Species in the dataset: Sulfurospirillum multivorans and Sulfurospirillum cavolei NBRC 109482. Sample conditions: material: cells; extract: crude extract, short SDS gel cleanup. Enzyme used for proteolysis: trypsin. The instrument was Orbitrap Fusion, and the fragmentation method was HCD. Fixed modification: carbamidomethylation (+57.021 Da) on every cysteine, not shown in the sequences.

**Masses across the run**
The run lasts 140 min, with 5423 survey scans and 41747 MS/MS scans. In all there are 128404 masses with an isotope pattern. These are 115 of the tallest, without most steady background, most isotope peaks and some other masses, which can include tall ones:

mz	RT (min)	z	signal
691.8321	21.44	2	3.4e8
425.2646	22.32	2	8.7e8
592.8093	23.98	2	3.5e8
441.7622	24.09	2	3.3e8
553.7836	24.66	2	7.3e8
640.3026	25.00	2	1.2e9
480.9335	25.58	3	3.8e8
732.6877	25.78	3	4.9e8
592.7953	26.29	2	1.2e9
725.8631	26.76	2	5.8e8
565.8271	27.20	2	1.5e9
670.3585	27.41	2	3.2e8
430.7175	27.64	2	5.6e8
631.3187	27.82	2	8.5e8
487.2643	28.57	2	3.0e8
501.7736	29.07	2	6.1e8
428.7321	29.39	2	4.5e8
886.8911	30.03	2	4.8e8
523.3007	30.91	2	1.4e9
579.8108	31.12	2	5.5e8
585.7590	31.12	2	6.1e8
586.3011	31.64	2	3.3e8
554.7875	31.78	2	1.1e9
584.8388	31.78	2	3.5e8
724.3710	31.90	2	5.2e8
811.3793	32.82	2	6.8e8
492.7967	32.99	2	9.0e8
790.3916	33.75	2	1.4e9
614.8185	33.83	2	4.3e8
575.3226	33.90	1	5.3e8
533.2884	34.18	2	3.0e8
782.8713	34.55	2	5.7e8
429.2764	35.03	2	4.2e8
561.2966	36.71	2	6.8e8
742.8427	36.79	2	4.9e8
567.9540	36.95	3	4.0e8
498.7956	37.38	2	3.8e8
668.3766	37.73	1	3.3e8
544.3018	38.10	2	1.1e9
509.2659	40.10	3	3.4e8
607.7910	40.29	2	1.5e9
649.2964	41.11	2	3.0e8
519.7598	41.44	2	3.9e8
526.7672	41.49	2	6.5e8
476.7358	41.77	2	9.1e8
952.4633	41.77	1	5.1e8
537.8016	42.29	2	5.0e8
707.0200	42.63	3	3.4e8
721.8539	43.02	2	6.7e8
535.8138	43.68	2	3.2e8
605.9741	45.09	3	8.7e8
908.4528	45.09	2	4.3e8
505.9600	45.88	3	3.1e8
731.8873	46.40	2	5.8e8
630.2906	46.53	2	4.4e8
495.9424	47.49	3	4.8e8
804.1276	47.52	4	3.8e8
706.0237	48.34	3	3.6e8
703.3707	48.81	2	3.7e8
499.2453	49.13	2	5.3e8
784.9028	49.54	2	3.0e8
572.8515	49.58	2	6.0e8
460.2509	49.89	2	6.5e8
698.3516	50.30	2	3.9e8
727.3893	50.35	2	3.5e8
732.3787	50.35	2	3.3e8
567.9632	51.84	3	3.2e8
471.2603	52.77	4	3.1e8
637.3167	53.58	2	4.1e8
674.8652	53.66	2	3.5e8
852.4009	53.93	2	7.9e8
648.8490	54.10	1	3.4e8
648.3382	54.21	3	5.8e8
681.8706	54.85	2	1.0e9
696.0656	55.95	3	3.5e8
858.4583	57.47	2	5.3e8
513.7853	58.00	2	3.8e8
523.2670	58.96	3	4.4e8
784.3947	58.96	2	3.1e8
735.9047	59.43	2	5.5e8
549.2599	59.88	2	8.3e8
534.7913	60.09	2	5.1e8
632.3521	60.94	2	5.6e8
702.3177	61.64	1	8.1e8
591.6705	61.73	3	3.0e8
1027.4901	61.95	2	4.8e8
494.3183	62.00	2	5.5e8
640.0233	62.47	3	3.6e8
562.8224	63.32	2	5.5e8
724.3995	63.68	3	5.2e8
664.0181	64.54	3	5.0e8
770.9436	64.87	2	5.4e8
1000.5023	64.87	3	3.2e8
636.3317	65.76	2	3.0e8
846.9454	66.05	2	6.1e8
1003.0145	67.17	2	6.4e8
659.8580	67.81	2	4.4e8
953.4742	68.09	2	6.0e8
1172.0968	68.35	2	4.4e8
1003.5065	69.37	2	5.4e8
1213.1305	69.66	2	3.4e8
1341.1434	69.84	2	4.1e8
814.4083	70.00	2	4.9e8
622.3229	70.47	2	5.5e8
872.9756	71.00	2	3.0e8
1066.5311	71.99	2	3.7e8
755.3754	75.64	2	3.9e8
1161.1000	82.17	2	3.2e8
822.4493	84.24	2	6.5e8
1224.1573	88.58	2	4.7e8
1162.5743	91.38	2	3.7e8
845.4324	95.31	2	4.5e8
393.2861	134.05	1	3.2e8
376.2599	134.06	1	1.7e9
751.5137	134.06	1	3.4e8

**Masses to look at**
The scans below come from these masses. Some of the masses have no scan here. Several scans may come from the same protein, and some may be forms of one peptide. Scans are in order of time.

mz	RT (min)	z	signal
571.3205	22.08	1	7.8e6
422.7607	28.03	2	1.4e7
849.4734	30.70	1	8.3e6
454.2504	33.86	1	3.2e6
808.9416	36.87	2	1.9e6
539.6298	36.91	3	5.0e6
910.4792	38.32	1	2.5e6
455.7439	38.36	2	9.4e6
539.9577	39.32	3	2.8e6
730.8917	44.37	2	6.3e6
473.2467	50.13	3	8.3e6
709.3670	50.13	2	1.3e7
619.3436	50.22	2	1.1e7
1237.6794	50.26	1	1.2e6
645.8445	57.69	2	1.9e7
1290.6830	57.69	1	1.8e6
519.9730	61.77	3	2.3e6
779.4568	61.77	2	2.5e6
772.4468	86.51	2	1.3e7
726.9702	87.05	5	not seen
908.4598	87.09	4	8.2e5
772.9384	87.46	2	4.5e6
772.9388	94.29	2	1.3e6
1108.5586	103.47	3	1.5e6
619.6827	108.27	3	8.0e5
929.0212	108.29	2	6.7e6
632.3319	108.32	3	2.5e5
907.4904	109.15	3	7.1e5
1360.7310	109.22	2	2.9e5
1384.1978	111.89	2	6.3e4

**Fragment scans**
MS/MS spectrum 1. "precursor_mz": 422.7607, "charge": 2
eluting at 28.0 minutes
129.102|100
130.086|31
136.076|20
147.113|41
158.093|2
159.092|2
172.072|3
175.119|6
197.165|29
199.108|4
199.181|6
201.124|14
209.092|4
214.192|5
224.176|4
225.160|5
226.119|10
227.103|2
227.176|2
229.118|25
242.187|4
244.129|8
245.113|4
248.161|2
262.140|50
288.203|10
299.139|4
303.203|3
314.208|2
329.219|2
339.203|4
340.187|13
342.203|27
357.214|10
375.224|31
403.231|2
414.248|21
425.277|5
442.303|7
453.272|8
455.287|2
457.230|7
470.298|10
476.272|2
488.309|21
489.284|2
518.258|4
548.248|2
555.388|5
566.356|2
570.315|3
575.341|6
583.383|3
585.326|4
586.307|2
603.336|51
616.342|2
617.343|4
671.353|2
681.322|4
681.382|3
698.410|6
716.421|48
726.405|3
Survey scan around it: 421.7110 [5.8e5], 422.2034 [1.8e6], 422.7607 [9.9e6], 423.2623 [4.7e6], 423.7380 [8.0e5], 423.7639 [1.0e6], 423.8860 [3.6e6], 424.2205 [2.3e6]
Peak annotations:
129.102: y(1)-18
603.336: y(5)
262.140: y(2)
716.421: y(6)
147.113: y(1)
375.224: y(3)
130.086: y(1)-17
342.203: int(IDI)
229.118: int(ID)
414.248: precursor-17^2
488.309: y(4)
201.124: int(ID-28)
340.187: b(3)-17
357.214: b(3)
470.298: b(4)
453.272: b(4)-17
244.129: y(2)-18
442.303: a(4)
457.230: int(DILD)
199.181: int(IL-28)
698.410: b(6)
214.192: a(2)
225.160: b(2)-17
555.388: a(5)
245.113: y(2)-17
242.187: b(2)
339.203: b(3)-18
224.176: b(2)-18
585.326: y(5)-18
681.382: b(6)-17
583.383: b(5)
227.176: int(IL)
455.287: int(IDIL)
566.356: b(5)-17
329.219: a(3)
586.307: y(5)-17
Leading candidate: KIDILDK 0.70; alternatively KLDIIDK 0.25
I/L variants: identical fragment masses.
Source protein: histidine kinase (SMUL_0766, A0AA86AJT9)

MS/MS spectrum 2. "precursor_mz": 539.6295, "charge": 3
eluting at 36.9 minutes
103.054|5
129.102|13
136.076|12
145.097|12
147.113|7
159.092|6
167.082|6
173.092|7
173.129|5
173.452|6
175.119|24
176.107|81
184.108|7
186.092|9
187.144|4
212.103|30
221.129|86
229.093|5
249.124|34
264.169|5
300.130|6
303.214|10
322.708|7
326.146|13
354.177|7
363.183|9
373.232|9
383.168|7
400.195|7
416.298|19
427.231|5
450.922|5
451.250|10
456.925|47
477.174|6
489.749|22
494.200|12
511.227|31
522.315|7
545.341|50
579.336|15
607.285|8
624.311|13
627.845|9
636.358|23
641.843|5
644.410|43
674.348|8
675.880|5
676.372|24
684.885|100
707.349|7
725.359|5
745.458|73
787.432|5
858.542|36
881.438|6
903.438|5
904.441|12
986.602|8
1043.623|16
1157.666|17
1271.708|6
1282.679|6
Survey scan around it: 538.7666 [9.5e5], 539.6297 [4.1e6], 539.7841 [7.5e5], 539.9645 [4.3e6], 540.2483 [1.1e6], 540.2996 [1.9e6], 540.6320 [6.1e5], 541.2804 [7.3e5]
Peak annotations:
684.885: y(12)^2
221.129: a(2)
745.458: y(6)
545.341: y(4)
456.925: y(12)^3
644.410: y(5)
858.542: y(7)
249.124: b(2)
511.227: int(PNNGQ)
212.103: int(PN)
676.372: y(12)-17^2
175.119: y(1)
636.358: y(11)^2
416.298: y(3)
1157.666: y(10)
1043.623: y(9)
579.336: y(10)^2
624.311: int(PNNGQI)
326.146: int(PNN)
303.214: y(2)
627.845: y(11)-17^2
373.232: y(6)^2
986.602: y(8)
322.708: y(5)^2
184.108: int(PN-28)
522.315: y(9)^2
383.168: int(PNNG)
1271.708: y(11)
300.130: int(NGQ)
264.169: y(4)-18^2
675.880: y(12)-18^2
229.093: int(NN)
Leading candidate: FTPNNGQITVEIKR 0.99
Source protein: histidine kinase (SMUL_0766, A0AA86AJT9)

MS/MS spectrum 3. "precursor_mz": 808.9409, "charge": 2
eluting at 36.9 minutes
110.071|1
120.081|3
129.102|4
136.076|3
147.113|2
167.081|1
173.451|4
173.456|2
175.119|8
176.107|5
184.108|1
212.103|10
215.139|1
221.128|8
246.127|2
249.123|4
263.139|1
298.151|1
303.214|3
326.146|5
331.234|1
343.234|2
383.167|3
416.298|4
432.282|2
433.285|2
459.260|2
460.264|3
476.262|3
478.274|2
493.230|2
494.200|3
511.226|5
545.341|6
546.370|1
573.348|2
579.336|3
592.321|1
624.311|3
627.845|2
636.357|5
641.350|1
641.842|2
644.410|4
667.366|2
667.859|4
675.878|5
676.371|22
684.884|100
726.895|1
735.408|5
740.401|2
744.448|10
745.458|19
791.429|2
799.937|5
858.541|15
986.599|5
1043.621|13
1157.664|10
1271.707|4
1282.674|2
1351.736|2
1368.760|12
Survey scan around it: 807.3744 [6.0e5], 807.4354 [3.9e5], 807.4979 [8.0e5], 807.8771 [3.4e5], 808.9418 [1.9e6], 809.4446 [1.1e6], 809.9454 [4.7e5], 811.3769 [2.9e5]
Same neutral mass as scan 2, in a different charge state and at about the same time. Recurring here: that scan's y(7), y(8), y(9), y(10), y(10)^2, y(11), y(11)^2 and y(12)^2.
Peak annotations:
684.884: y(12)^2
676.371: y(12)-17^2
745.458: y(6)
858.541: y(7)
1043.621: y(9)
1368.760: y(12)
1157.664: y(10)
212.103: int(PN)
175.119: y(1)
221.128: a(2)
545.341: y(4)
636.357: y(11)^2
326.146: int(PNN)
799.937: precursor-18^2
735.408: y(13)^2
511.226: int(PNNGQ)
986.599: y(8)
675.878: y(12)-18^2
644.410: y(5)
249.123: b(2)
416.298: y(3)
1271.707: y(11)
624.311: int(PNNGQI)
579.336: y(10)^2
303.214: y(2)
383.167: int(PNNG)
120.081: immonium F
1351.736: y(12)-17
627.845: y(11)-17^2
184.108: int(PN-28)
215.139: int(IT)
726.895: y(13)-17^2
Leading candidate: FTPNNGQITVEIKR 0.99
Source protein: histidine kinase (SMUL_0766, A0AA86AJT9)

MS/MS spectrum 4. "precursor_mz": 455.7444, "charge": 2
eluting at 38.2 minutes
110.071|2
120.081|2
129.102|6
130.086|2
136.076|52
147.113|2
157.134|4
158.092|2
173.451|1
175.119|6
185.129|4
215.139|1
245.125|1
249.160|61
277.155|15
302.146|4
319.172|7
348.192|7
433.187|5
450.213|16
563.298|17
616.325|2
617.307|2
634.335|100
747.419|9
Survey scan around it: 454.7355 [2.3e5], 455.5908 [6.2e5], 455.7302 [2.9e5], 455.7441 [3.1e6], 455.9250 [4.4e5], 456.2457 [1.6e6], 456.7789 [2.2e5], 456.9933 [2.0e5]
Peak annotations:
634.335: y(6)
249.160: a(2)
136.076: immonium Y
563.298: y(5)
450.213: y(4)
277.155: b(2)
747.419: y(7)
319.172: y(3)
348.192: b(3)
175.119: y(1)
433.187: y(4)-17
302.146: y(3)-17
157.134: int(IA-28)
185.129: int(IA)
617.307: y(6)-17
616.325: y(6)-18
158.092: y(1)-17
245.125: y(2)-17
Leading candidate: YIALMGSR 0.99
Source protein: histidine kinase (SMUL_0766, A0AA86AJT9)

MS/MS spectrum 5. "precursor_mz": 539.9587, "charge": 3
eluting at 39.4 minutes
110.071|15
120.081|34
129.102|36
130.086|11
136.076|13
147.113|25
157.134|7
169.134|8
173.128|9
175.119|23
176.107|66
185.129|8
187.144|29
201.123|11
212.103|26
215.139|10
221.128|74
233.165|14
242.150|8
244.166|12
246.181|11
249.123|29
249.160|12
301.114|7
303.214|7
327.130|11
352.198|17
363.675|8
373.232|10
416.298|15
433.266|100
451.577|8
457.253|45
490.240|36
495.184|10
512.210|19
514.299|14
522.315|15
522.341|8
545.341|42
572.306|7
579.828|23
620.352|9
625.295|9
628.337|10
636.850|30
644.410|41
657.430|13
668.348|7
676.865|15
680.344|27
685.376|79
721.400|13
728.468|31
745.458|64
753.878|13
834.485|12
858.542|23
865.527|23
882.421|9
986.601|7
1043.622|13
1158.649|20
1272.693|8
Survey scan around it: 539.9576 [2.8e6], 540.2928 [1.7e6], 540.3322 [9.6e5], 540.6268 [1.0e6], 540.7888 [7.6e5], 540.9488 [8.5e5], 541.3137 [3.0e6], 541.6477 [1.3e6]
Against scan 3, the neutral mass is about 0.99 Da heavier. The peaks in common include that scan's y(2), y(3), y(4), y(5), y(6), y(7), y(8) and y(9). Moved by the same mass, divided by the ion's charge: that scan's y(10) to 1158.649, y(10)^2 to 579.828, y(11) to 1272.693, y(11)^2 to 636.850, y(12)^2 to 685.376.
Peak annotations:
685.376: y(12)^2
221.128: a(2)
745.458: y(6)
457.253: y(12)^3
545.341: y(4)
644.410: y(5)
120.081: immonium F
636.850: y(11)^2
187.144: int(IT-28)
249.123: b(2)
212.103: int(PN)
175.119: y(1)
858.542: y(7)
579.828: y(10)^2
1158.649: y(10)
512.210: int(PNN(deam)GQ)
416.298: y(3)
676.865: y(12)-17^2
522.315: y(9)^2
1043.622: y(9)
201.123: int(TV)
327.130: int(PNN(deam))
215.139: int(IT)
373.232: y(6)^2
628.337: y(11)-17^2
173.128: int(TV-28)
625.295: int(PNN(deam)GQI)
242.150: int(QI)
1272.693: y(11)
301.114: int(N(deam)GQ)
303.214: y(2)
986.601: y(8)
Leading candidate: FTPNN(deam)GQITVEIKR 0.99
Source protein: histidine kinase (SMUL_0766, A0AA86AJT9)

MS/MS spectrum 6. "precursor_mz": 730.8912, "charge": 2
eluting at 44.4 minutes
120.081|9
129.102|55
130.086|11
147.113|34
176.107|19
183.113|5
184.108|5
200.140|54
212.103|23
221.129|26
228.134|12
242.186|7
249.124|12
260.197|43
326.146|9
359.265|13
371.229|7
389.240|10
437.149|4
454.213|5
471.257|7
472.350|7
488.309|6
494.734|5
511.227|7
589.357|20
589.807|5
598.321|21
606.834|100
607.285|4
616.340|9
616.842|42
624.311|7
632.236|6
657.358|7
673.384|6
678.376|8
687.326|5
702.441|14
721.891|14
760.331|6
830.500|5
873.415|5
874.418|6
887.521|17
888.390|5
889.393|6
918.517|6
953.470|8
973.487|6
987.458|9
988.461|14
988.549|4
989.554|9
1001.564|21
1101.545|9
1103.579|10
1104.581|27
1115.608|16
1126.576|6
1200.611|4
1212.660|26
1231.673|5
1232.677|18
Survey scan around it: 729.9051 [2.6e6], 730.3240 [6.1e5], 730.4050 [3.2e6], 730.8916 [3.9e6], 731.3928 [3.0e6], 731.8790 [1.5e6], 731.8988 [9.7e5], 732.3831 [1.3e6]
Against scan 2, the neutral mass is about 156.10 Da lighter. Recurring here: that scan's b(2). Moved by the same mass: that scan's y(2) to 147.113 (y(1) here), y(3) to 260.197 (y(2) here), y(4) to 389.240 (y(3) here), y(5) to 488.309 (y(4) here), y(6) to 589.357 (y(5) here).
Peak annotations:
606.834: y(11)^2
129.102: y(1)-18
260.197: y(2)
147.113: y(1)
221.129: a(2)
1212.660: y(11)
212.103: int(PN)
598.321: y(11)-17^2
1001.564: y(9)
589.357: y(5)
887.521: y(8)
1115.608: y(10)
721.891: precursor-18^2
702.441: y(6)
249.124: b(2)
130.086: y(1)-17
389.240: y(3)
326.146: int(PNN)
120.081: immonium F
511.227: int(PNNGQ)
657.358: y(12)^2
624.311: int(PNNGQI)
242.186: y(2)-18
371.229: y(3)-18
488.309: y(4)
184.108: int(PN-28)
830.500: y(7)
Leading candidate: FTPNNGQITVEIK 0.99
Source protein: histidine kinase (SMUL_0766, A0AA86AJT9)
Another precursor seems to contribute: NIKDACDAVIVLK/2 at m/z 729.90, with b(2) 228.134, y(3) 359.265, b(4) 471.257, y(4) 472.350, b(8) 888.390, b(9) 987.458, y(9) 988.549, y(10) 1103.579, y(11) 1231.673

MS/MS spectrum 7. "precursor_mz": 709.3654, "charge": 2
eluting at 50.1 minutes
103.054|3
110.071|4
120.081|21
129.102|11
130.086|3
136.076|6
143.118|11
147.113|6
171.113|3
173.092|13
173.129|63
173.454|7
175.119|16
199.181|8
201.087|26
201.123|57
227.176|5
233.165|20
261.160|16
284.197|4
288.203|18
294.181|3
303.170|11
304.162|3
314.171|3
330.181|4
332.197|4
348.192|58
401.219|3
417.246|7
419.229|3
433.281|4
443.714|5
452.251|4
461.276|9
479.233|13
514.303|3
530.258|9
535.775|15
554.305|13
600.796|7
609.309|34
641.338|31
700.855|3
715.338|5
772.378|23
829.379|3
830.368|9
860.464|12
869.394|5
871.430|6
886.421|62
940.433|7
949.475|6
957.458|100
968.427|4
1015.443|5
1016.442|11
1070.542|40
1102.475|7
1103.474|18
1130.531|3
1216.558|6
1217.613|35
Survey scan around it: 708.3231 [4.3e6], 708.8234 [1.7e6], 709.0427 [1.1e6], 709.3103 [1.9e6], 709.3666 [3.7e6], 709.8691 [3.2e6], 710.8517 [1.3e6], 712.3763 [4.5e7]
Peak annotations:
957.458: y(8)
173.129: a(2)
886.421: y(7)
348.192: b(3)
201.123: b(2)
1070.542: y(9)
1217.613: y(10)
609.309: y(10)^2
641.338: y(5)
772.378: y(6)
120.081: immonium F
233.165: int(IF-28)
288.203: y(2)
175.119: y(1)
261.160: int(IF)
535.775: y(9)^2
479.233: y(8)^2
554.305: y(4)
461.276: b(4)
417.246: y(3)
940.433: y(8)-17
600.796: y(10)-17^2
443.714: y(7)^2
869.394: y(7)-17
110.071: immonium H
332.197: int(FLA)
433.281: a(4)
330.181: b(3)-18
700.855: precursor-17^2
514.303: b(5)-18
1130.531: b(10)
Leading candidate: SIFLANMSHEIR 0.99
Source protein: histidine kinase (SMUL_0766, A0AA86AJT9)

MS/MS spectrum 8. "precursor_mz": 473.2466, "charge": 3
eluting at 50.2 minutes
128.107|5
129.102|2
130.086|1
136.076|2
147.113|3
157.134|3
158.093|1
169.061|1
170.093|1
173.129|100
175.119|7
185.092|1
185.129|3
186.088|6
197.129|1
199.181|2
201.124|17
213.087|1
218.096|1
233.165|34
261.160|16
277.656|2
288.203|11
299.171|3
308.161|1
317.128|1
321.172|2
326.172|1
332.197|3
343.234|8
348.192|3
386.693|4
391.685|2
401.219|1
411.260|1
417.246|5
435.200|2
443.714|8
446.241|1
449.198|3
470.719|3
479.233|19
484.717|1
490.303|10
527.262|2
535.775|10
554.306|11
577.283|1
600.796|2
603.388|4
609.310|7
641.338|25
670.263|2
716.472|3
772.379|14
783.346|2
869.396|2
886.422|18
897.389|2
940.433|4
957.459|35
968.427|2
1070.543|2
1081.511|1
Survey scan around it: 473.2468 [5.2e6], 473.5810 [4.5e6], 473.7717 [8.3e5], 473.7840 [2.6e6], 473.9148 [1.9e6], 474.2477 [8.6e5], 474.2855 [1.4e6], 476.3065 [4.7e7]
The same neutral mass as scan 7, in a different charge state and at about the same time. Recurring here: that scan's y(6), y(7), y(7)^2, y(8), y(8)^2, y(9), y(9)^2 and y(10)^2.
Peak annotations:
173.129: a(2)
957.459: y(8)
233.165: int(IF-28)
641.338: y(5)
479.233: y(8)^2
886.422: y(7)
201.124: b(2)
261.160: int(IF)
772.379: y(6)
288.203: y(2)
554.306: y(4)
535.775: y(9)^2
443.714: y(7)^2
175.119: y(1)
609.310: y(10)^2
186.088: int(AN)
417.246: y(3)
386.693: y(6)^2
940.433: y(8)-17
157.134: int(LA-28)
299.171: int(LAN)
470.719: y(8)-17^2
185.129: int(LA)
348.192: b(3)
332.197: int(FLA)
1070.543: y(9)
600.796: y(10)-17^2
321.172: y(5)^2
869.396: y(7)-17
277.656: y(4)^2
527.262: y(9)-17^2
435.200: y(7)-17^2
446.241: int(FLAN)
158.093: y(1)-17
317.128: int(ANM)
Leading candidate: SIFLANMSHEIR 0.99
Source protein: histidine kinase (SMUL_0766, A0AA86AJT9)
Another precursor seems to contribute: ETLIFPVK/2 at m/z 473.78, with y(1) 147.113, y(3) 343.234, y(4) 490.303, y(5) 603.388, y(6) 716.472

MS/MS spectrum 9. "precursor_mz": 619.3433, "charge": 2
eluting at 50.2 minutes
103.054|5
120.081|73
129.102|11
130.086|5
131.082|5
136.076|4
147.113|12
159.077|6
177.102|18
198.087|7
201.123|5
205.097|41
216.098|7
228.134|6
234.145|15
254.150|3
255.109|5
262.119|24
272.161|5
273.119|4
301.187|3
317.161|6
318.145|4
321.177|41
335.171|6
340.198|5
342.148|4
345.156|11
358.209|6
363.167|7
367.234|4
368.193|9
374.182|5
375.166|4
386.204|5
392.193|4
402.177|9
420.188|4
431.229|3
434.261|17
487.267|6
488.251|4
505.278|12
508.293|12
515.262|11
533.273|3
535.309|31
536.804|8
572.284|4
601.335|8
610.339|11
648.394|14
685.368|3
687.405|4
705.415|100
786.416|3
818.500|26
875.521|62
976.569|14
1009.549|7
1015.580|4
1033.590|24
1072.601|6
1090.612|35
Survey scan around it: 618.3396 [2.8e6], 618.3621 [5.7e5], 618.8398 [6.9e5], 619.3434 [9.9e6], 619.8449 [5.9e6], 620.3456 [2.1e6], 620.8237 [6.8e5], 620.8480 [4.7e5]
Peak annotations:
705.415: y(7)
120.081: immonium F
875.521: y(9)
205.097: b(2)
321.177: y(3)
1090.612: y(12)
535.309: y(5)
818.500: y(8)
262.119: b(3)
1033.590: y(11)
177.102: a(2)
434.261: y(4)
234.145: y(2)
976.569: y(10)
648.394: y(6)
508.293: y(11)-18^2
147.113: y(1)
505.278: a(6)
345.156: b(4)-18
515.262: b(6)-18
129.102: y(1)-18
610.339: precursor-18^2
402.177: b(5)-18
536.804: y(12)-18^2
363.167: b(4)
198.087: int(GGT-18)
216.098: int(GGT)
159.077: int(GT)
335.171: a(4)
1072.601: y(12)-18
228.134: int(GLG)
131.082: int(GT-28)
272.161: int(TGL)
201.123: int(IS)
130.086: y(1)-17
392.193: a(5)
1015.580: y(11)-18
687.405: y(7)-18
420.188: b(5)
572.284: b(7)-18
273.119: int(GGTG)
685.368: b(8)-18
254.150: int(TGL-18)
533.273: b(6)
786.416: b(9)-18
Leading candidate: FGGTGLGLTISSK 0.99
Source protein: histidine kinase (SMUL_0766, A0AA86AJT9)

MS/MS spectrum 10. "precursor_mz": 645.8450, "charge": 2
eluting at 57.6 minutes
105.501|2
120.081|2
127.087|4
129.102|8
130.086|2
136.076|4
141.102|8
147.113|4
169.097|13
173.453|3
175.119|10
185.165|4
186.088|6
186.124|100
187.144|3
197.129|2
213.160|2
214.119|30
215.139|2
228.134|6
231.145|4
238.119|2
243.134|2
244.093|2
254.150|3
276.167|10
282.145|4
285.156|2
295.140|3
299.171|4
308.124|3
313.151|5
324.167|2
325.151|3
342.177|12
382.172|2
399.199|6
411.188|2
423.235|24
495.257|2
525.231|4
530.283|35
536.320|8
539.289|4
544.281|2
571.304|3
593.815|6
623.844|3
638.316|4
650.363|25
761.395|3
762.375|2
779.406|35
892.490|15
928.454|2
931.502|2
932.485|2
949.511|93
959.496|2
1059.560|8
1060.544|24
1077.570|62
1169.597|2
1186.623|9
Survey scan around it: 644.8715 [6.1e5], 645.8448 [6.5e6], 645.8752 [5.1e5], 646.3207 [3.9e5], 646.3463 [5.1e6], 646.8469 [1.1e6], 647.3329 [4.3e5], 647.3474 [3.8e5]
Peak annotations:
186.124: a(2)
949.511: y(8)
1077.570: y(9)
530.283: y(9)-18^2
779.406: y(6)
214.119: b(2)
650.363: y(5)
423.235: y(3)
1060.544: y(9)-17
892.490: y(7)
342.177: b(3)
175.119: y(1)
276.167: y(2)
536.320: y(4)
1059.560: y(9)-18
186.088: int(QG)
399.199: b(4)
228.134: int(VQ)
539.289: y(9)^2
299.171: int(QGL)
325.151: b(3)-17
761.395: y(6)-18
243.134: int(LE)
120.081: immonium F
324.167: b(3)-18
215.139: int(LE-28)
932.485: y(8)-17
285.156: int(VQG)
931.502: y(8)-18
244.093: int(EN)
495.257: b(5)-17
382.172: b(4)-17
762.375: y(6)-17
Leading candidate: NVQGLENIFTR 0.99
Source protein: histidine kinase (SMUL_0766, A0AA86AJT9)

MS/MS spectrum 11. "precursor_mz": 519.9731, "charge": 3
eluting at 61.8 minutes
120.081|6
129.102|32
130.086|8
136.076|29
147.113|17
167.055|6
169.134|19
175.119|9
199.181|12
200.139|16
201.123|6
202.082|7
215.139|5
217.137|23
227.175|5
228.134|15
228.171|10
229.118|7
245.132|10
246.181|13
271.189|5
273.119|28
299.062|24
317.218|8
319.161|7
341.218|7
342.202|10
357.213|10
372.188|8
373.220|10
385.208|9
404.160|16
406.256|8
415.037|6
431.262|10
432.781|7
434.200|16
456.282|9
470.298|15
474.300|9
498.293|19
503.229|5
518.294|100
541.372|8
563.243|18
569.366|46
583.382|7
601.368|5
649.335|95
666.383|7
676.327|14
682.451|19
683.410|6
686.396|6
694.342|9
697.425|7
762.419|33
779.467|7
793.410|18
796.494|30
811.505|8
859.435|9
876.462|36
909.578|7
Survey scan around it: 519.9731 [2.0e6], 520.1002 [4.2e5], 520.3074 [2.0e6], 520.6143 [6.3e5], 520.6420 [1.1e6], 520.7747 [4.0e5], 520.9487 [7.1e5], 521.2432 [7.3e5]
Peak annotations:
518.294: y(5)
649.335: y(6)
569.366: b(5)
876.462: y(8)
762.419: y(7)
129.102: y(1)-18
796.494: b(7)
273.119: int(SNA)
217.137: int(LM-28)
682.451: b(6)
147.113: y(1)
404.160: int(MSNA)
200.139: int(IN-28)
470.298: int(KEVL)
228.134: int(IN)
246.181: y(2)
199.181: int(LI-28)
342.202: int(EVL)
357.213: b(3)
245.132: int(LM)
431.262: y(4)
228.171: b(2)
859.435: y(8)-17
456.282: b(4)
372.188: int(SNAV)
317.218: y(3)
541.372: a(5)
130.086: y(1)-17
909.578: b(8)
229.118: int(EV)
202.082: int(SN)
779.467: b(7)-17
341.218: int(LIN)
201.123: int(EV-28)
227.175: int(LI)
Leading candidate: VKEVLINLMSNAVK 0.99
Source protein: histidine kinase (SMUL_0766, A0AA86AJT9)

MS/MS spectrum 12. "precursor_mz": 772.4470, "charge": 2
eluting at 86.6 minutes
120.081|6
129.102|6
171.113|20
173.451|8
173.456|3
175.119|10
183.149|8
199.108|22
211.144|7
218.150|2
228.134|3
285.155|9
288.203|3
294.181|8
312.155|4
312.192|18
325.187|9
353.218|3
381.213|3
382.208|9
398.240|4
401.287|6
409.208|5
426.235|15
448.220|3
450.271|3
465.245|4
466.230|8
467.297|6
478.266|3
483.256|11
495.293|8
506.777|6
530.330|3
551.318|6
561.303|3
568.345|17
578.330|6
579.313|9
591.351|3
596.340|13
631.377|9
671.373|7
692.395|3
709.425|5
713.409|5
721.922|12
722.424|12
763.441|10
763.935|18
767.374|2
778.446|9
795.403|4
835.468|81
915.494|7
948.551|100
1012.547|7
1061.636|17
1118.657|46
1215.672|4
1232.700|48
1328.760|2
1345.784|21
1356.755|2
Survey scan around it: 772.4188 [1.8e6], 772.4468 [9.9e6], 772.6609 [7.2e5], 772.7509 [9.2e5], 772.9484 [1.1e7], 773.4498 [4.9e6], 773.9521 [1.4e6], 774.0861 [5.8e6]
Peak annotations:
948.551: y(8)
835.468: y(7)
1232.700: y(11)
1118.657: y(10)
199.108: b(2)
1345.784: y(12)
171.113: a(2)
763.935: precursor-17^2
312.192: b(3)
1061.636: y(9)
568.345: a(6)
426.235: b(4)
596.340: b(6)
722.424: y(13)^2 iso1
721.922: y(13)^2
483.256: b(5)
763.441: precursor-18^2
175.119: y(1)
579.313: b(6)-17
631.377: y(5)
778.446: y(6)
285.155: int(LNG)
382.208: int(PLNG)
325.187: int(PLN)
183.149: int(PL-28)
294.181: b(3)-18
466.230: b(5)-17
495.293: int(PLNGI)
211.144: int(PL)
578.330: b(6)-18
401.287: y(3)
120.081: immonium F
551.318: y(10)-17^2
713.409: y(13)-17^2
709.425: b(7)
409.208: b(4)-17
398.240: a(4)
1215.672: y(11)-17
465.245: b(5)-18
228.134: int(LN)
288.203: y(2)
530.330: y(4)
692.395: b(7)-17
1328.760: y(12)-17
Leading candidate: TPLNGIIGFTELLR 0.99
Source protein: histidine kinase (SMUL_0766, A0AA86AJT9)

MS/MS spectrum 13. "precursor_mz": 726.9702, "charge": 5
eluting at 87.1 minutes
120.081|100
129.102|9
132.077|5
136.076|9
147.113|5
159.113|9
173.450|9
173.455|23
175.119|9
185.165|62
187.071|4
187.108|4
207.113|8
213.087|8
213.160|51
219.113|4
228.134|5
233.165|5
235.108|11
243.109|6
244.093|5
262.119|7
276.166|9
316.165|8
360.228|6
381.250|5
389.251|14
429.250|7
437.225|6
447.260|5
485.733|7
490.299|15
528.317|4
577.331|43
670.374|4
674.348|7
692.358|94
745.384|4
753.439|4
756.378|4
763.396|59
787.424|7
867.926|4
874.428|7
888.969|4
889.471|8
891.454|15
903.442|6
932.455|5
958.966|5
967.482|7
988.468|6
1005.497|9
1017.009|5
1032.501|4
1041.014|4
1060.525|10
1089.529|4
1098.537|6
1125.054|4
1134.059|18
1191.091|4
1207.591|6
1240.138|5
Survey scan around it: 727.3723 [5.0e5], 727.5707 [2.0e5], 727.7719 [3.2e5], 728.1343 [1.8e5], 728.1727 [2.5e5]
Peak annotations:
120.081: immonium F
692.358: y(6)
185.165: a(2)
763.396: y(7)
213.160: b(2)
577.331: y(5)
490.299: y(4)
891.454: y(8)
389.251: y(3)
235.108: int(FS)
175.119: y(1)
276.166: y(2)
1005.497: y(9)
159.113: int(SV-28)
207.113: int(FS-28)
429.250: b(4)-18
874.428: y(8)-17
262.119: int(FN)
674.348: y(6)-18
360.228: b(3)
437.225: y(8)-18^2
243.109: int(NQ)
988.468: y(9)-17
447.260: b(4)
228.134: int(VQ)
244.093: int(QD)
1240.138: b(23)^2
528.317: b(5)-18
745.384: y(7)-18
187.071: int(EG)
219.113: int(AF)
187.108: int(SV)
Leading candidate: VLFSVQDSGIGIHHDKIEGIFDAFNQADSTITR 0.90
Source protein: histidine kinase (SMUL_0766, A0AA86AJT9)

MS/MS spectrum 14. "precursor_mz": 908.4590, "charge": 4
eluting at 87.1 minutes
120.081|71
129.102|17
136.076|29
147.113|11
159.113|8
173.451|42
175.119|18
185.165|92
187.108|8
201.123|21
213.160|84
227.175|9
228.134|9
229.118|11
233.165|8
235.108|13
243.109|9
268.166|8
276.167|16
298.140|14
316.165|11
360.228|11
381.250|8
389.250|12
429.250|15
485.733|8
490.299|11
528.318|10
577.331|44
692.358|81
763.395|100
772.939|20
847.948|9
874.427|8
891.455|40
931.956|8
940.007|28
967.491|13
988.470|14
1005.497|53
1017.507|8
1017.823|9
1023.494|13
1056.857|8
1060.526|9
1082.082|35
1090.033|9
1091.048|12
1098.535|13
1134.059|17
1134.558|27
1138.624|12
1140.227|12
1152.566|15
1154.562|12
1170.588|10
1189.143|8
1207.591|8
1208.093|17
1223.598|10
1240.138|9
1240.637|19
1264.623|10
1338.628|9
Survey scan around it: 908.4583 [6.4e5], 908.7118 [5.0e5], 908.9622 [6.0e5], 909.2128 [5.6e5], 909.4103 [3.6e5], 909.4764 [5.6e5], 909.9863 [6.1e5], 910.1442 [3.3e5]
Same neutral mass as scan 13, at another charge and at about the same time. The peaks in common include that scan's y(2), y(3), y(4), y(5), y(6), y(7), y(8) and y(9).
Peak annotations:
763.395: y(7)
185.165: a(2)
213.160: b(2)
692.358: y(6)
120.081: immonium F
1005.497: y(9)
577.331: y(5)
891.455: y(8)
1134.558: y(10)-18
1240.637: b(23)^2 iso1
175.119: y(1)
1208.093: y(21)^2
276.167: y(2)
429.250: b(4)-18
1152.566: y(10)
988.470: y(9)-17
235.108: int(FS)
1140.227: y(31)^3
389.250: y(3)
360.228: b(3)
490.299: y(4)
1223.598: y(11)
1264.623: y(22)^2
528.318: b(5)-18
1338.628: y(12)
228.134: int(VQ)
1240.138: b(23)^2
243.109: int(NQ)
187.108: int(SV)
159.113: int(SV-28)
874.427: y(8)-17
Leading candidate: VLFSVQDSGIGIHHDKIEGIFDAFNQADSTITR 0.99
Source protein: histidine kinase (SMUL_0766, A0AA86AJT9)

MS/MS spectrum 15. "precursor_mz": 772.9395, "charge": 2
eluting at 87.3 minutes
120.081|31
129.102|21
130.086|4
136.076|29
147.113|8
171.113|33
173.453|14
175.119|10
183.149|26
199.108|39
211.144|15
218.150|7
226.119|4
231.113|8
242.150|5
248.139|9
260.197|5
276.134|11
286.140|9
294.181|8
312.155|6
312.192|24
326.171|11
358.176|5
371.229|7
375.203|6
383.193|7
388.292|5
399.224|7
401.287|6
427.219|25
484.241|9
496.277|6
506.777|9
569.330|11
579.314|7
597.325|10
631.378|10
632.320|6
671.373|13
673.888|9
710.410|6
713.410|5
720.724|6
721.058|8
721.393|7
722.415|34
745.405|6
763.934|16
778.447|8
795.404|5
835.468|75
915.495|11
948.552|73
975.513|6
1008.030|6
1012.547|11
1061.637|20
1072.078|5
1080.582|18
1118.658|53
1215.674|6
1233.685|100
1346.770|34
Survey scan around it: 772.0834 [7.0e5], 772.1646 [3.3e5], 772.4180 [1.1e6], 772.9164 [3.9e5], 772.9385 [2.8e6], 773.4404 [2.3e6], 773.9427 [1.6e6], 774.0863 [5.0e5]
Relative to scan 12, the neutral mass is about 0.98 Da heavier. The peaks in common include that scan's y(1), y(3), y(5), y(6), y(7), y(8), y(9) and y(10). Shifted by that mass: scan 12's b(4) to 427.219, b(5) to 484.241, b(6) to 597.325, b(7) to 710.410, y(11) to 1233.685.
Peak annotations:
1233.685: y(11)
835.468: y(7)
948.552: y(8)
1118.658: y(10)
199.108: b(2)
722.415: y(13)^2
1346.770: y(12)
171.113: a(2)
120.081: immonium F
183.149: int(PL-28)
427.219: b(4)
312.192: b(3)
1061.637: y(9)
763.934: precursor-18^2
211.144: int(PL)
326.171: int(PLN(deam))
569.330: a(6)
597.325: b(6)
631.378: y(5)
175.119: y(1)
286.140: int(LN(deam)G)
673.888: y(12)^2
484.241: b(5)
778.447: y(6)
294.181: b(3)-18
579.314: b(6)-18
399.224: a(4)
383.193: int(PLN(deam)G)
496.277: int(PLN(deam)GI)
401.287: y(3)
1215.674: y(11)-18
710.410: b(7)
713.410: y(13)-18^2
Leading candidate: TPLN(deam)GIIGFTELLR 0.99
Source protein: histidine kinase (SMUL_0766, A0AA86AJT9)

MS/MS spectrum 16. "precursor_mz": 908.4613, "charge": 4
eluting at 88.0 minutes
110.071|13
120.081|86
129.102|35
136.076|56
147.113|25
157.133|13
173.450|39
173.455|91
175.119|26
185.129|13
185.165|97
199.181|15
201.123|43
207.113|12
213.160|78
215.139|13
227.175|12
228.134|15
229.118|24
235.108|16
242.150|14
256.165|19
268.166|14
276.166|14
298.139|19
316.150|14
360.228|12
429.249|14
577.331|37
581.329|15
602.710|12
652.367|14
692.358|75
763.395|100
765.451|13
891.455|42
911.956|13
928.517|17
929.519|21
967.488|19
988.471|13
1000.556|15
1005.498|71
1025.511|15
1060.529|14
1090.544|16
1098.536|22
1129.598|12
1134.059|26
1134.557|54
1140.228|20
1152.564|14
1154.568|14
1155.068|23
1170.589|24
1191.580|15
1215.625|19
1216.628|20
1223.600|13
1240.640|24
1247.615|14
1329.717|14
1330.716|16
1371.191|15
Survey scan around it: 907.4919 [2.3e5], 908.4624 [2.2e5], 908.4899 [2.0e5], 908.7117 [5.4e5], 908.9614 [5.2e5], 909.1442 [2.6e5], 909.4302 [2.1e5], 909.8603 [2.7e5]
Same neutral mass as scan 13, at another charge. Recurring here: that scan's b(3), y(1), y(2), y(5), y(6), y(7), y(8) and y(9).
Peak annotations:
763.395: y(7)
185.165: a(2)
120.081: immonium F
213.160: b(2)
692.358: y(6)
1005.498: y(9)
1134.557: y(10)-18
891.455: y(8)
577.331: y(5)
175.119: y(1)
1140.228: y(31)^3
235.108: int(FS)
228.134: int(VQ)
276.166: y(2)
429.249: b(4)-18
1152.564: y(10)
988.471: y(9)-17
110.071: immonium H
215.139: int(TI)
1223.600: y(11)
207.113: int(FS-28)
360.228: b(3)
Leading candidate: VLFSVQDSGIGIHHDKIEGIFDAFNQADSTITR 0.90
Source protein: histidine kinase (SMUL_0766, A0AA86AJT9)

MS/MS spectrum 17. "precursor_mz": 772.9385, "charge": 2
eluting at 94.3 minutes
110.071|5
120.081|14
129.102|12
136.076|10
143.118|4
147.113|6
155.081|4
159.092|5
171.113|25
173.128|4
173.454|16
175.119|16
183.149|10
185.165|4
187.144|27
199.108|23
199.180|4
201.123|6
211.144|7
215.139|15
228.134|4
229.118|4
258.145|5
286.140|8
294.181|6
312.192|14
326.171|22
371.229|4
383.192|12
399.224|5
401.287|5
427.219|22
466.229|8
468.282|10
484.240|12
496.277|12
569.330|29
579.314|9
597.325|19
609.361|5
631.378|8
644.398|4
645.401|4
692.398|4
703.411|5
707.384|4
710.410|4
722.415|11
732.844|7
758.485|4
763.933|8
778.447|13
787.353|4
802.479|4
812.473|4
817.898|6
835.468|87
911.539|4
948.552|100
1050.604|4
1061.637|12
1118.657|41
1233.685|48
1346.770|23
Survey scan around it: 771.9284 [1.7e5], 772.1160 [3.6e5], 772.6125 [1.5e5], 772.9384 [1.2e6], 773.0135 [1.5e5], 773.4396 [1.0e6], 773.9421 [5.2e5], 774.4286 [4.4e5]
The same precursor as scan 15, but 7 min later. Shared peaks include that scan's y(6), y(7), y(8), y(9), y(10), y(11), y(12) and y(13)^2.
Peak annotations:
948.552: y(8)
835.468: y(7)
1233.685: y(11)
1118.657: y(10)
569.330: a(6)
171.113: a(2)
1346.770: y(12)
199.108: b(2)
326.171: int(PLN(deam))
427.219: b(4)
597.325: b(6)
175.119: y(1)
120.081: immonium F
312.192: b(3)
778.447: y(6)
383.192: int(PLN(deam)G)
484.240: b(5)
1061.637: y(9)
496.277: int(PLN(deam)GI)
722.415: y(13)^2
183.149: int(PL-28)
579.314: b(6)-18
466.229: b(5)-18
763.933: precursor-18^2
631.378: y(5)
286.140: int(LN(deam)G)
211.144: int(PL)
294.181: b(3)-18
201.123: int(LN(deam)-28)
401.287: y(3)
609.361: int(PLN(deam)GII)
399.224: a(4)
710.410: b(7)
692.398: b(7)-18
229.118: int(LN(deam))
Leading candidate: TPLN(deam)GIIGFTELLR 0.99
Source protein: histidine kinase (SMUL_0766, A0AA86AJT9)

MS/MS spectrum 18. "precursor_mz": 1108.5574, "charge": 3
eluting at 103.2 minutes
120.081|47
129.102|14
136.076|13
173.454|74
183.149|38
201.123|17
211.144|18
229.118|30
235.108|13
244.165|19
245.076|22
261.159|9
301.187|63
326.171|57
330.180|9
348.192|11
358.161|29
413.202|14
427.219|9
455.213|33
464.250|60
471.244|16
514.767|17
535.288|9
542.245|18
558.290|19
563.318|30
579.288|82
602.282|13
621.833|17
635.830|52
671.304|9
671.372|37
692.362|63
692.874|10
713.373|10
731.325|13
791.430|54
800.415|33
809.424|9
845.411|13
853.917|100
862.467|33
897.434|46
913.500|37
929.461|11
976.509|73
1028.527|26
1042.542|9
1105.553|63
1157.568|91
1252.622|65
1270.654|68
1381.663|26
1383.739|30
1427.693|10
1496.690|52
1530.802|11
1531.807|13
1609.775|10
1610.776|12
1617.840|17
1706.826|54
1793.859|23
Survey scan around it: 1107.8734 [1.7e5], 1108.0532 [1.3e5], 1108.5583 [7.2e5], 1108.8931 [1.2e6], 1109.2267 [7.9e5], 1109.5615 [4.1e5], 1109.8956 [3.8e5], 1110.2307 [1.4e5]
Peak annotations:
853.917: y(15)^2
1157.568: b(10)
579.288: b(10)^2
976.509: y(9)
1270.654: b(11)
1252.622: y(11)
301.187: y(3)
1105.553: y(10)
692.362: y(6)
464.250: y(4)
326.171: int(PID)
791.430: y(7)
1706.826: y(15)
1496.690: y(13)
635.830: b(11)^2
120.081: immonium F
897.434: y(16)^2
183.149: int(PI-28)
913.500: b(8)
671.372: b(6)
800.415: b(7)
455.213: int(PIDE)
862.467: y(8)
229.118: b(2)
563.318: y(5)
1383.739: b(12)
358.161: int(EID)
1381.663: y(12)
1028.527: b(9)
1793.859: y(16)
245.076: int(DE)
244.165: y(2)
558.290: b(5)
211.144: int(PI)
514.767: b(9)^2
1617.840: b(14)
201.123: a(2)
471.244: int(IEID)
413.202: int(SPID)
129.102: y(1)-18
235.108: int(FS)
845.411: y(15)-17^2
1531.807: b(13) iso1
602.282: int(PIDEF)
136.076: immonium Y
731.325: int(PIDEFE)
1610.776: y(14) iso1
1530.802: b(13)
348.192: int(LFS)
1609.775: y(14)
330.180: int(SNK)
809.424: b(14)^2
261.159: int(LF)
Leading candidate: VESNKIEIDEILFSPIDEFENAVEVYGPK 0.99
Source protein: histidine kinase (SMUL_0766, A0AA86AJT9)

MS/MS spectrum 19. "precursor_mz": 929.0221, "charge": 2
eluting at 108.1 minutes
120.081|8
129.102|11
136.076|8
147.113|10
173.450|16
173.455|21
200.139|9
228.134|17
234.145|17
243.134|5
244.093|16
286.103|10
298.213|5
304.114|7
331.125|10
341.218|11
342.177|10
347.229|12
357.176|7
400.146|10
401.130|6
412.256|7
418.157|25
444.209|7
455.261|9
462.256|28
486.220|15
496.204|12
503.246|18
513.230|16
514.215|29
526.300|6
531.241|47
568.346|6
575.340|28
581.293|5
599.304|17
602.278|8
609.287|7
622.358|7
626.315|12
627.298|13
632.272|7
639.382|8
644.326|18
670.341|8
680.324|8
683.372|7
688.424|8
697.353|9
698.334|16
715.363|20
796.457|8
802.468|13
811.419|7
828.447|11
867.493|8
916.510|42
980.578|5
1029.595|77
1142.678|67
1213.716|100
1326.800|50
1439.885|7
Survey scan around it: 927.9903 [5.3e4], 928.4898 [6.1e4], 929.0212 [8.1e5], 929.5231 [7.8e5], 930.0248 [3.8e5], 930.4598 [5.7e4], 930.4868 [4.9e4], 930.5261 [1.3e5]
Peak annotations:
1213.716: y(11)
1029.595: y(9)
1142.678: y(10)
1326.800: y(12)
531.241: b(5)
916.510: y(8)
514.215: b(5)-17
462.256: y(4)
575.340: y(5)
418.157: b(4)
715.363: b(7)
644.326: b(6)
503.246: a(5)
234.145: y(2)
228.134: int(NL)
698.334: b(7)-17
513.230: b(5)-18
244.093: int(EN)
627.298: b(6)-17
802.468: y(7)
347.229: y(3)
626.315: b(6)-18
129.102: y(1)-18
828.447: b(8)
341.218: int(NLL)
147.113: y(1)
400.146: b(4)-18
342.177: int(INN)
331.125: int(SEN)
286.103: b(3)-18
697.353: b(7)-18
455.261: int(IINN)
200.139: int(NL-28)
688.424: y(6)
357.176: int(ENL)
444.209: int(SENL)
1439.885: y(13)
304.114: b(3)
412.256: int(NLLA)
811.419: b(8)-17
401.130: b(4)-17
298.213: int(LLA)
Leading candidate: SSENLLAIINNILDLSK 0.99
Source protein: histidine kinase (SMUL_0766, A0AA86AJT9)

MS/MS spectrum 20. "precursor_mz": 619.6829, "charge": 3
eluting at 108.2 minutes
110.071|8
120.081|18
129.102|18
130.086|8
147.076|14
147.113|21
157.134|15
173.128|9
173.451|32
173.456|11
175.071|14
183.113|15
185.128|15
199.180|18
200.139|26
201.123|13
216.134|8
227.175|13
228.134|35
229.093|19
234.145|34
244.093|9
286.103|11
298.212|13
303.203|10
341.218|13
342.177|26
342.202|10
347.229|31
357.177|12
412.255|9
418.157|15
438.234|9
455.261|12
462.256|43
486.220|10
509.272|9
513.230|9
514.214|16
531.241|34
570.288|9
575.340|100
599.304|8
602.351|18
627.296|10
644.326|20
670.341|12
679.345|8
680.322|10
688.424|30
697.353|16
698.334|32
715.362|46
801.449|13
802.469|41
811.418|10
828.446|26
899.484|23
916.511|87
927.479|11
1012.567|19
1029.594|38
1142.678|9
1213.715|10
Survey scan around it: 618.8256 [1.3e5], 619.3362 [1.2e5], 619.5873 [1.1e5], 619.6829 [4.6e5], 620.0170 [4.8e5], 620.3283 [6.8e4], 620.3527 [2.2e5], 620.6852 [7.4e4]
Same neutral mass as scan 19, at another charge and at about the same time. Shared peaks include scan 19's y(4), y(5), y(6), y(7), y(8), y(9), y(10) and y(11).
Peak annotations:
575.340: y(5)
916.511: y(8)
715.362: b(7)
462.256: y(4)
802.469: y(7)
1029.594: y(9)
228.134: int(NL)
531.241: b(5)
234.145: y(2)
698.334: b(7)-17
347.229: y(3)
688.424: y(6)
828.446: b(8)
200.139: int(NL-28)
342.177: int(INN)
899.484: y(8)-17
147.113: y(1)
644.326: b(6)
1012.567: y(9)-17
229.093: int(NN)
199.180: int(LL-28)
129.102: y(1)-18
514.214: b(5)-17
697.353: b(7)-18
183.113: int(LS-18)
157.134: int(LA-28)
185.128: int(LA)
418.157: b(4)
175.071: b(2)
147.076: a(2)
201.123: int(LS)
341.218: int(NLL)
227.175: int(LL)
298.212: int(LLA)
357.177: int(ENL)
455.261: int(IINN)
286.103: b(3)-18
1213.715: y(11)
627.296: b(6)-17
342.202: int(ILD)
811.418: b(8)-17
173.128: int(LS-28)
244.093: int(EN)
1142.678: y(10)
412.255: int(NLLA)
513.230: b(5)-18
130.086: y(1)-17
216.134: y(2)-18
Leading candidate: SSENLLAIINNILDLSK 0.99
Source protein: histidine kinase (SMUL_0766, A0AA86AJT9)

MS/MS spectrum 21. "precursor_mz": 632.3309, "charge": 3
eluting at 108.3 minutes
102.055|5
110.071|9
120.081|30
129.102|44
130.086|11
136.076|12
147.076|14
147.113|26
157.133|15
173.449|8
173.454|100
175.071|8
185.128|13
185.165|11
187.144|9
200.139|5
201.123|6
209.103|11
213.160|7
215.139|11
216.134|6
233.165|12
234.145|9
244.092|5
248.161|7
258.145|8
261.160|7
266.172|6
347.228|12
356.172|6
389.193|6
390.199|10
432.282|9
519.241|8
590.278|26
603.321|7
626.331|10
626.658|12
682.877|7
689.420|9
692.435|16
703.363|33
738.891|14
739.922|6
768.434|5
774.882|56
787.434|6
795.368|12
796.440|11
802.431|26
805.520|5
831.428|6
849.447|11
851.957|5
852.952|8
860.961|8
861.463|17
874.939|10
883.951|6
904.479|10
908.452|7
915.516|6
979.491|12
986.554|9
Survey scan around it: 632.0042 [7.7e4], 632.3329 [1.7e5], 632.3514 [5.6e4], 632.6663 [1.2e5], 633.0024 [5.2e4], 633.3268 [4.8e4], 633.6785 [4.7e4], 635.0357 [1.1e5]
Relative to scan 19, this peptide measures about 37.94 Da heavier. Recurring here: that scan's y(1), y(2) and y(3).
Peak annotations:
129.102: y(1)-18
147.113: y(1)
147.076: a(2)
347.228: y(3)
626.658: precursor-17^3
130.086: y(1)-17
796.440: y(14)^2
626.331: y(11)^2
904.479: y(16)^2
234.145: y(2)
175.071: b(2)
860.961: y(15)^2
603.321: y(16)^3
682.877: y(12)^2
216.134: y(2)-18
787.434: y(14)-18^2
102.055: immonium E
851.957: y(15)-18^2
Leading candidate: SSENLLAIINNILDLSK with a calcium ion in place of two protons (+37.947 Da); the site is not settled 0.90
Source protein: histidine kinase (SMUL_0766, A0AA86AJT9)

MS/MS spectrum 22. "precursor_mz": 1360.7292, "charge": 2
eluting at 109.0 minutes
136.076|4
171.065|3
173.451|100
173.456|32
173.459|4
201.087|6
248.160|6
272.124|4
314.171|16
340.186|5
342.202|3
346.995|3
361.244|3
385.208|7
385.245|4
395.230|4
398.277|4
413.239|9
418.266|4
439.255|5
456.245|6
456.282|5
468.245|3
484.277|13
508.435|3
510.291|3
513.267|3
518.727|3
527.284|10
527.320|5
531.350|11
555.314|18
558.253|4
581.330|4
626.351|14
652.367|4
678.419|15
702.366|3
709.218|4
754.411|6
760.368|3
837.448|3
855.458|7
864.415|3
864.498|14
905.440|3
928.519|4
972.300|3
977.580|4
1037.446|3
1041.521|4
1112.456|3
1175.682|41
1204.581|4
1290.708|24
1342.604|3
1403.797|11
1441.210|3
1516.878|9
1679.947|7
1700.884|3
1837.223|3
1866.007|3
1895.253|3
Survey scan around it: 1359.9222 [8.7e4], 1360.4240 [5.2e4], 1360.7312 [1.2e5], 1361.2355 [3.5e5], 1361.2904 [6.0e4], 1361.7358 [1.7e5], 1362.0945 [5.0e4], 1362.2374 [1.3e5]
Peak annotations:
1175.682: y(10)
1290.708: y(11)
555.314: b(6)
314.171: b(3)
678.419: y(6)
864.498: y(7)
626.351: b(7)
484.277: b(5)
531.350: y(5)
1403.797: y(12)
413.239: b(4)
1516.878: y(13)
1679.947: y(14)
855.458: b(9)
754.411: b(8)
201.087: b(2)
248.160: y(2)
439.255: int(LIDP)
456.282: a(5)
527.320: a(6)
977.580: y(8)
1041.521: b(11)
385.245: a(4)
136.076: immonium Y
1204.581: b(12)
395.230: b(4)-18
342.202: int(ELV)
1866.007: y(16)
361.244: y(3)
837.448: b(9)-18
Leading candidate: AELVAAAQTGEYLIDPTLWFGLLTK 0.98
Source protein: histidine kinase (SMUL_0766, A0AA86AJT9)

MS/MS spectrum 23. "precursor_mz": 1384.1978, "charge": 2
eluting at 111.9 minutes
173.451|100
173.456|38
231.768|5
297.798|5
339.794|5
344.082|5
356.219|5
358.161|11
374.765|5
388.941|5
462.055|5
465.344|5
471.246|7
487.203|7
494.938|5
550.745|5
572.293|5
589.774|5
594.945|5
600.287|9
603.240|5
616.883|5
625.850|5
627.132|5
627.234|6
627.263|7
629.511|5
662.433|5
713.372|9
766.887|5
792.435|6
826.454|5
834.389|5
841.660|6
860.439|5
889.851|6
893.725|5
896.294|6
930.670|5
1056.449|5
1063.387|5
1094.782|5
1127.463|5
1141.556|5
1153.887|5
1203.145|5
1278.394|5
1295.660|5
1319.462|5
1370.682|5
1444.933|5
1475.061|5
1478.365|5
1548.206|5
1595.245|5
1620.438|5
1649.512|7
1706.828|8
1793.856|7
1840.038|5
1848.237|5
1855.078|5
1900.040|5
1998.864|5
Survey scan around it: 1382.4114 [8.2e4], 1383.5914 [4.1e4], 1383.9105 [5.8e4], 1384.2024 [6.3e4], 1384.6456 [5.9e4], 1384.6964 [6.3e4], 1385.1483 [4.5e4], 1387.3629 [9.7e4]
Peak annotations:
600.287: b(5)
713.372: b(6)
1706.828: y(15)
1793.856: y(16)
471.246: b(4)
572.293: a(5)
356.219: b(3)
826.454: b(7)
Leading candidate: IEIDEILFSPIDEFENAVEVYGPK with an M+1 precursor 0.80
Source protein: histidine kinase (SMUL_0766, A0AA86AJT9), if the peptide is right

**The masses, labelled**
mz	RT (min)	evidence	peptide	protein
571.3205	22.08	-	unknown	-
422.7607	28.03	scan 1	KIDILDK (I or L uncertain)	histidine kinase (A0AA86AJT9)
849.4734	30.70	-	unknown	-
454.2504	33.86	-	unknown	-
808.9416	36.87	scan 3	FTPNNGQITVEIKR	histidine kinase (A0AA86AJT9)
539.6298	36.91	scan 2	FTPNNGQITVEIKR	histidine kinase (A0AA86AJT9)
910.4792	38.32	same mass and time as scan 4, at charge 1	YIALMGSR	histidine kinase (A0AA86AJT9)
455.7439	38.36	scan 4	YIALMGSR	histidine kinase (A0AA86AJT9)
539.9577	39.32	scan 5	FTPNN(deam)GQITVEIKR	histidine kinase (A0AA86AJT9)
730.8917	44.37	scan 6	FTPNNGQITVEIK	histidine kinase (A0AA86AJT9)
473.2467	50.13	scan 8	SIFLANMSHEIR	histidine kinase (A0AA86AJT9)
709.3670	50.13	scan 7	SIFLANMSHEIR	histidine kinase (A0AA86AJT9)
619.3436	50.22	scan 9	FGGTGLGLTISSK	histidine kinase (A0AA86AJT9)
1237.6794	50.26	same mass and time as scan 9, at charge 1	FGGTGLGLTISSK	histidine kinase (A0AA86AJT9)
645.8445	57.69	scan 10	NVQGLENIFTR	histidine kinase (A0AA86AJT9)
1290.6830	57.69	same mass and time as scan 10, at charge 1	NVQGLENIFTR	histidine kinase (A0AA86AJT9)
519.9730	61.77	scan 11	VKEVLINLMSNAVK	histidine kinase (A0AA86AJT9)
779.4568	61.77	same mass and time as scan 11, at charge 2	VKEVLINLMSNAVK	histidine kinase (A0AA86AJT9)
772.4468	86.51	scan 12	TPLNGIIGFTELLR	histidine kinase (A0AA86AJT9)
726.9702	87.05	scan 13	VLFSVQDSGIGIHHDKIEGIFDAFNQADSTITR	histidine kinase (A0AA86AJT9)
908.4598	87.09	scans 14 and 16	VLFSVQDSGIGIHHDKIEGIFDAFNQADSTITR	histidine kinase (A0AA86AJT9)
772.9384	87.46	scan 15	TPLN(deam)GIIGFTELLR	histidine kinase (A0AA86AJT9)
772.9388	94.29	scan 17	TPLN(deam)GIIGFTELLR	histidine kinase (A0AA86AJT9)
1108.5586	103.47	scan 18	VESNKIEIDEILFSPIDEFENAVEVYGPK	histidine kinase (A0AA86AJT9)
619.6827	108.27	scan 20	SSENLLAIINNILDLSK	histidine kinase (A0AA86AJT9)
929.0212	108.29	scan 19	SSENLLAIINNILDLSK	histidine kinase (A0AA86AJT9)
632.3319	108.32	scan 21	SSENLLAIINNILDLSK with a calcium ion in place of two protons (+37.947 Da); the site is not settled	histidine kinase (A0AA86AJT9)
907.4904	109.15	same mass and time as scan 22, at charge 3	AELVAAAQTGEYLIDPTLWFGLLTK	histidine kinase (A0AA86AJT9)
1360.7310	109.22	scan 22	AELVAAAQTGEYLIDPTLWFGLLTK	histidine kinase (A0AA86AJT9)
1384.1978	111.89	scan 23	IEIDEILFSPIDEFENAVEVYGPK with an M+1 precursor (uncertain)	histidine kinase (A0AA86AJT9), if the peptide is right

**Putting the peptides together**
- Scans 1, 2, 3, 4, 5, 6, 7, 8, 9, 10, 11, 12, 13, 14, 15, 16, 17, 18, 19, 20, 21 and 22: 13 peptides of histidine kinase (SMUL_0766, A0AA86AJT9). These scans cover residues 249-280, 331-341, 389-414, 432-477, 504-531, 542-574 and 576-596 of its 1066 residues. Scan 23 may belong here too.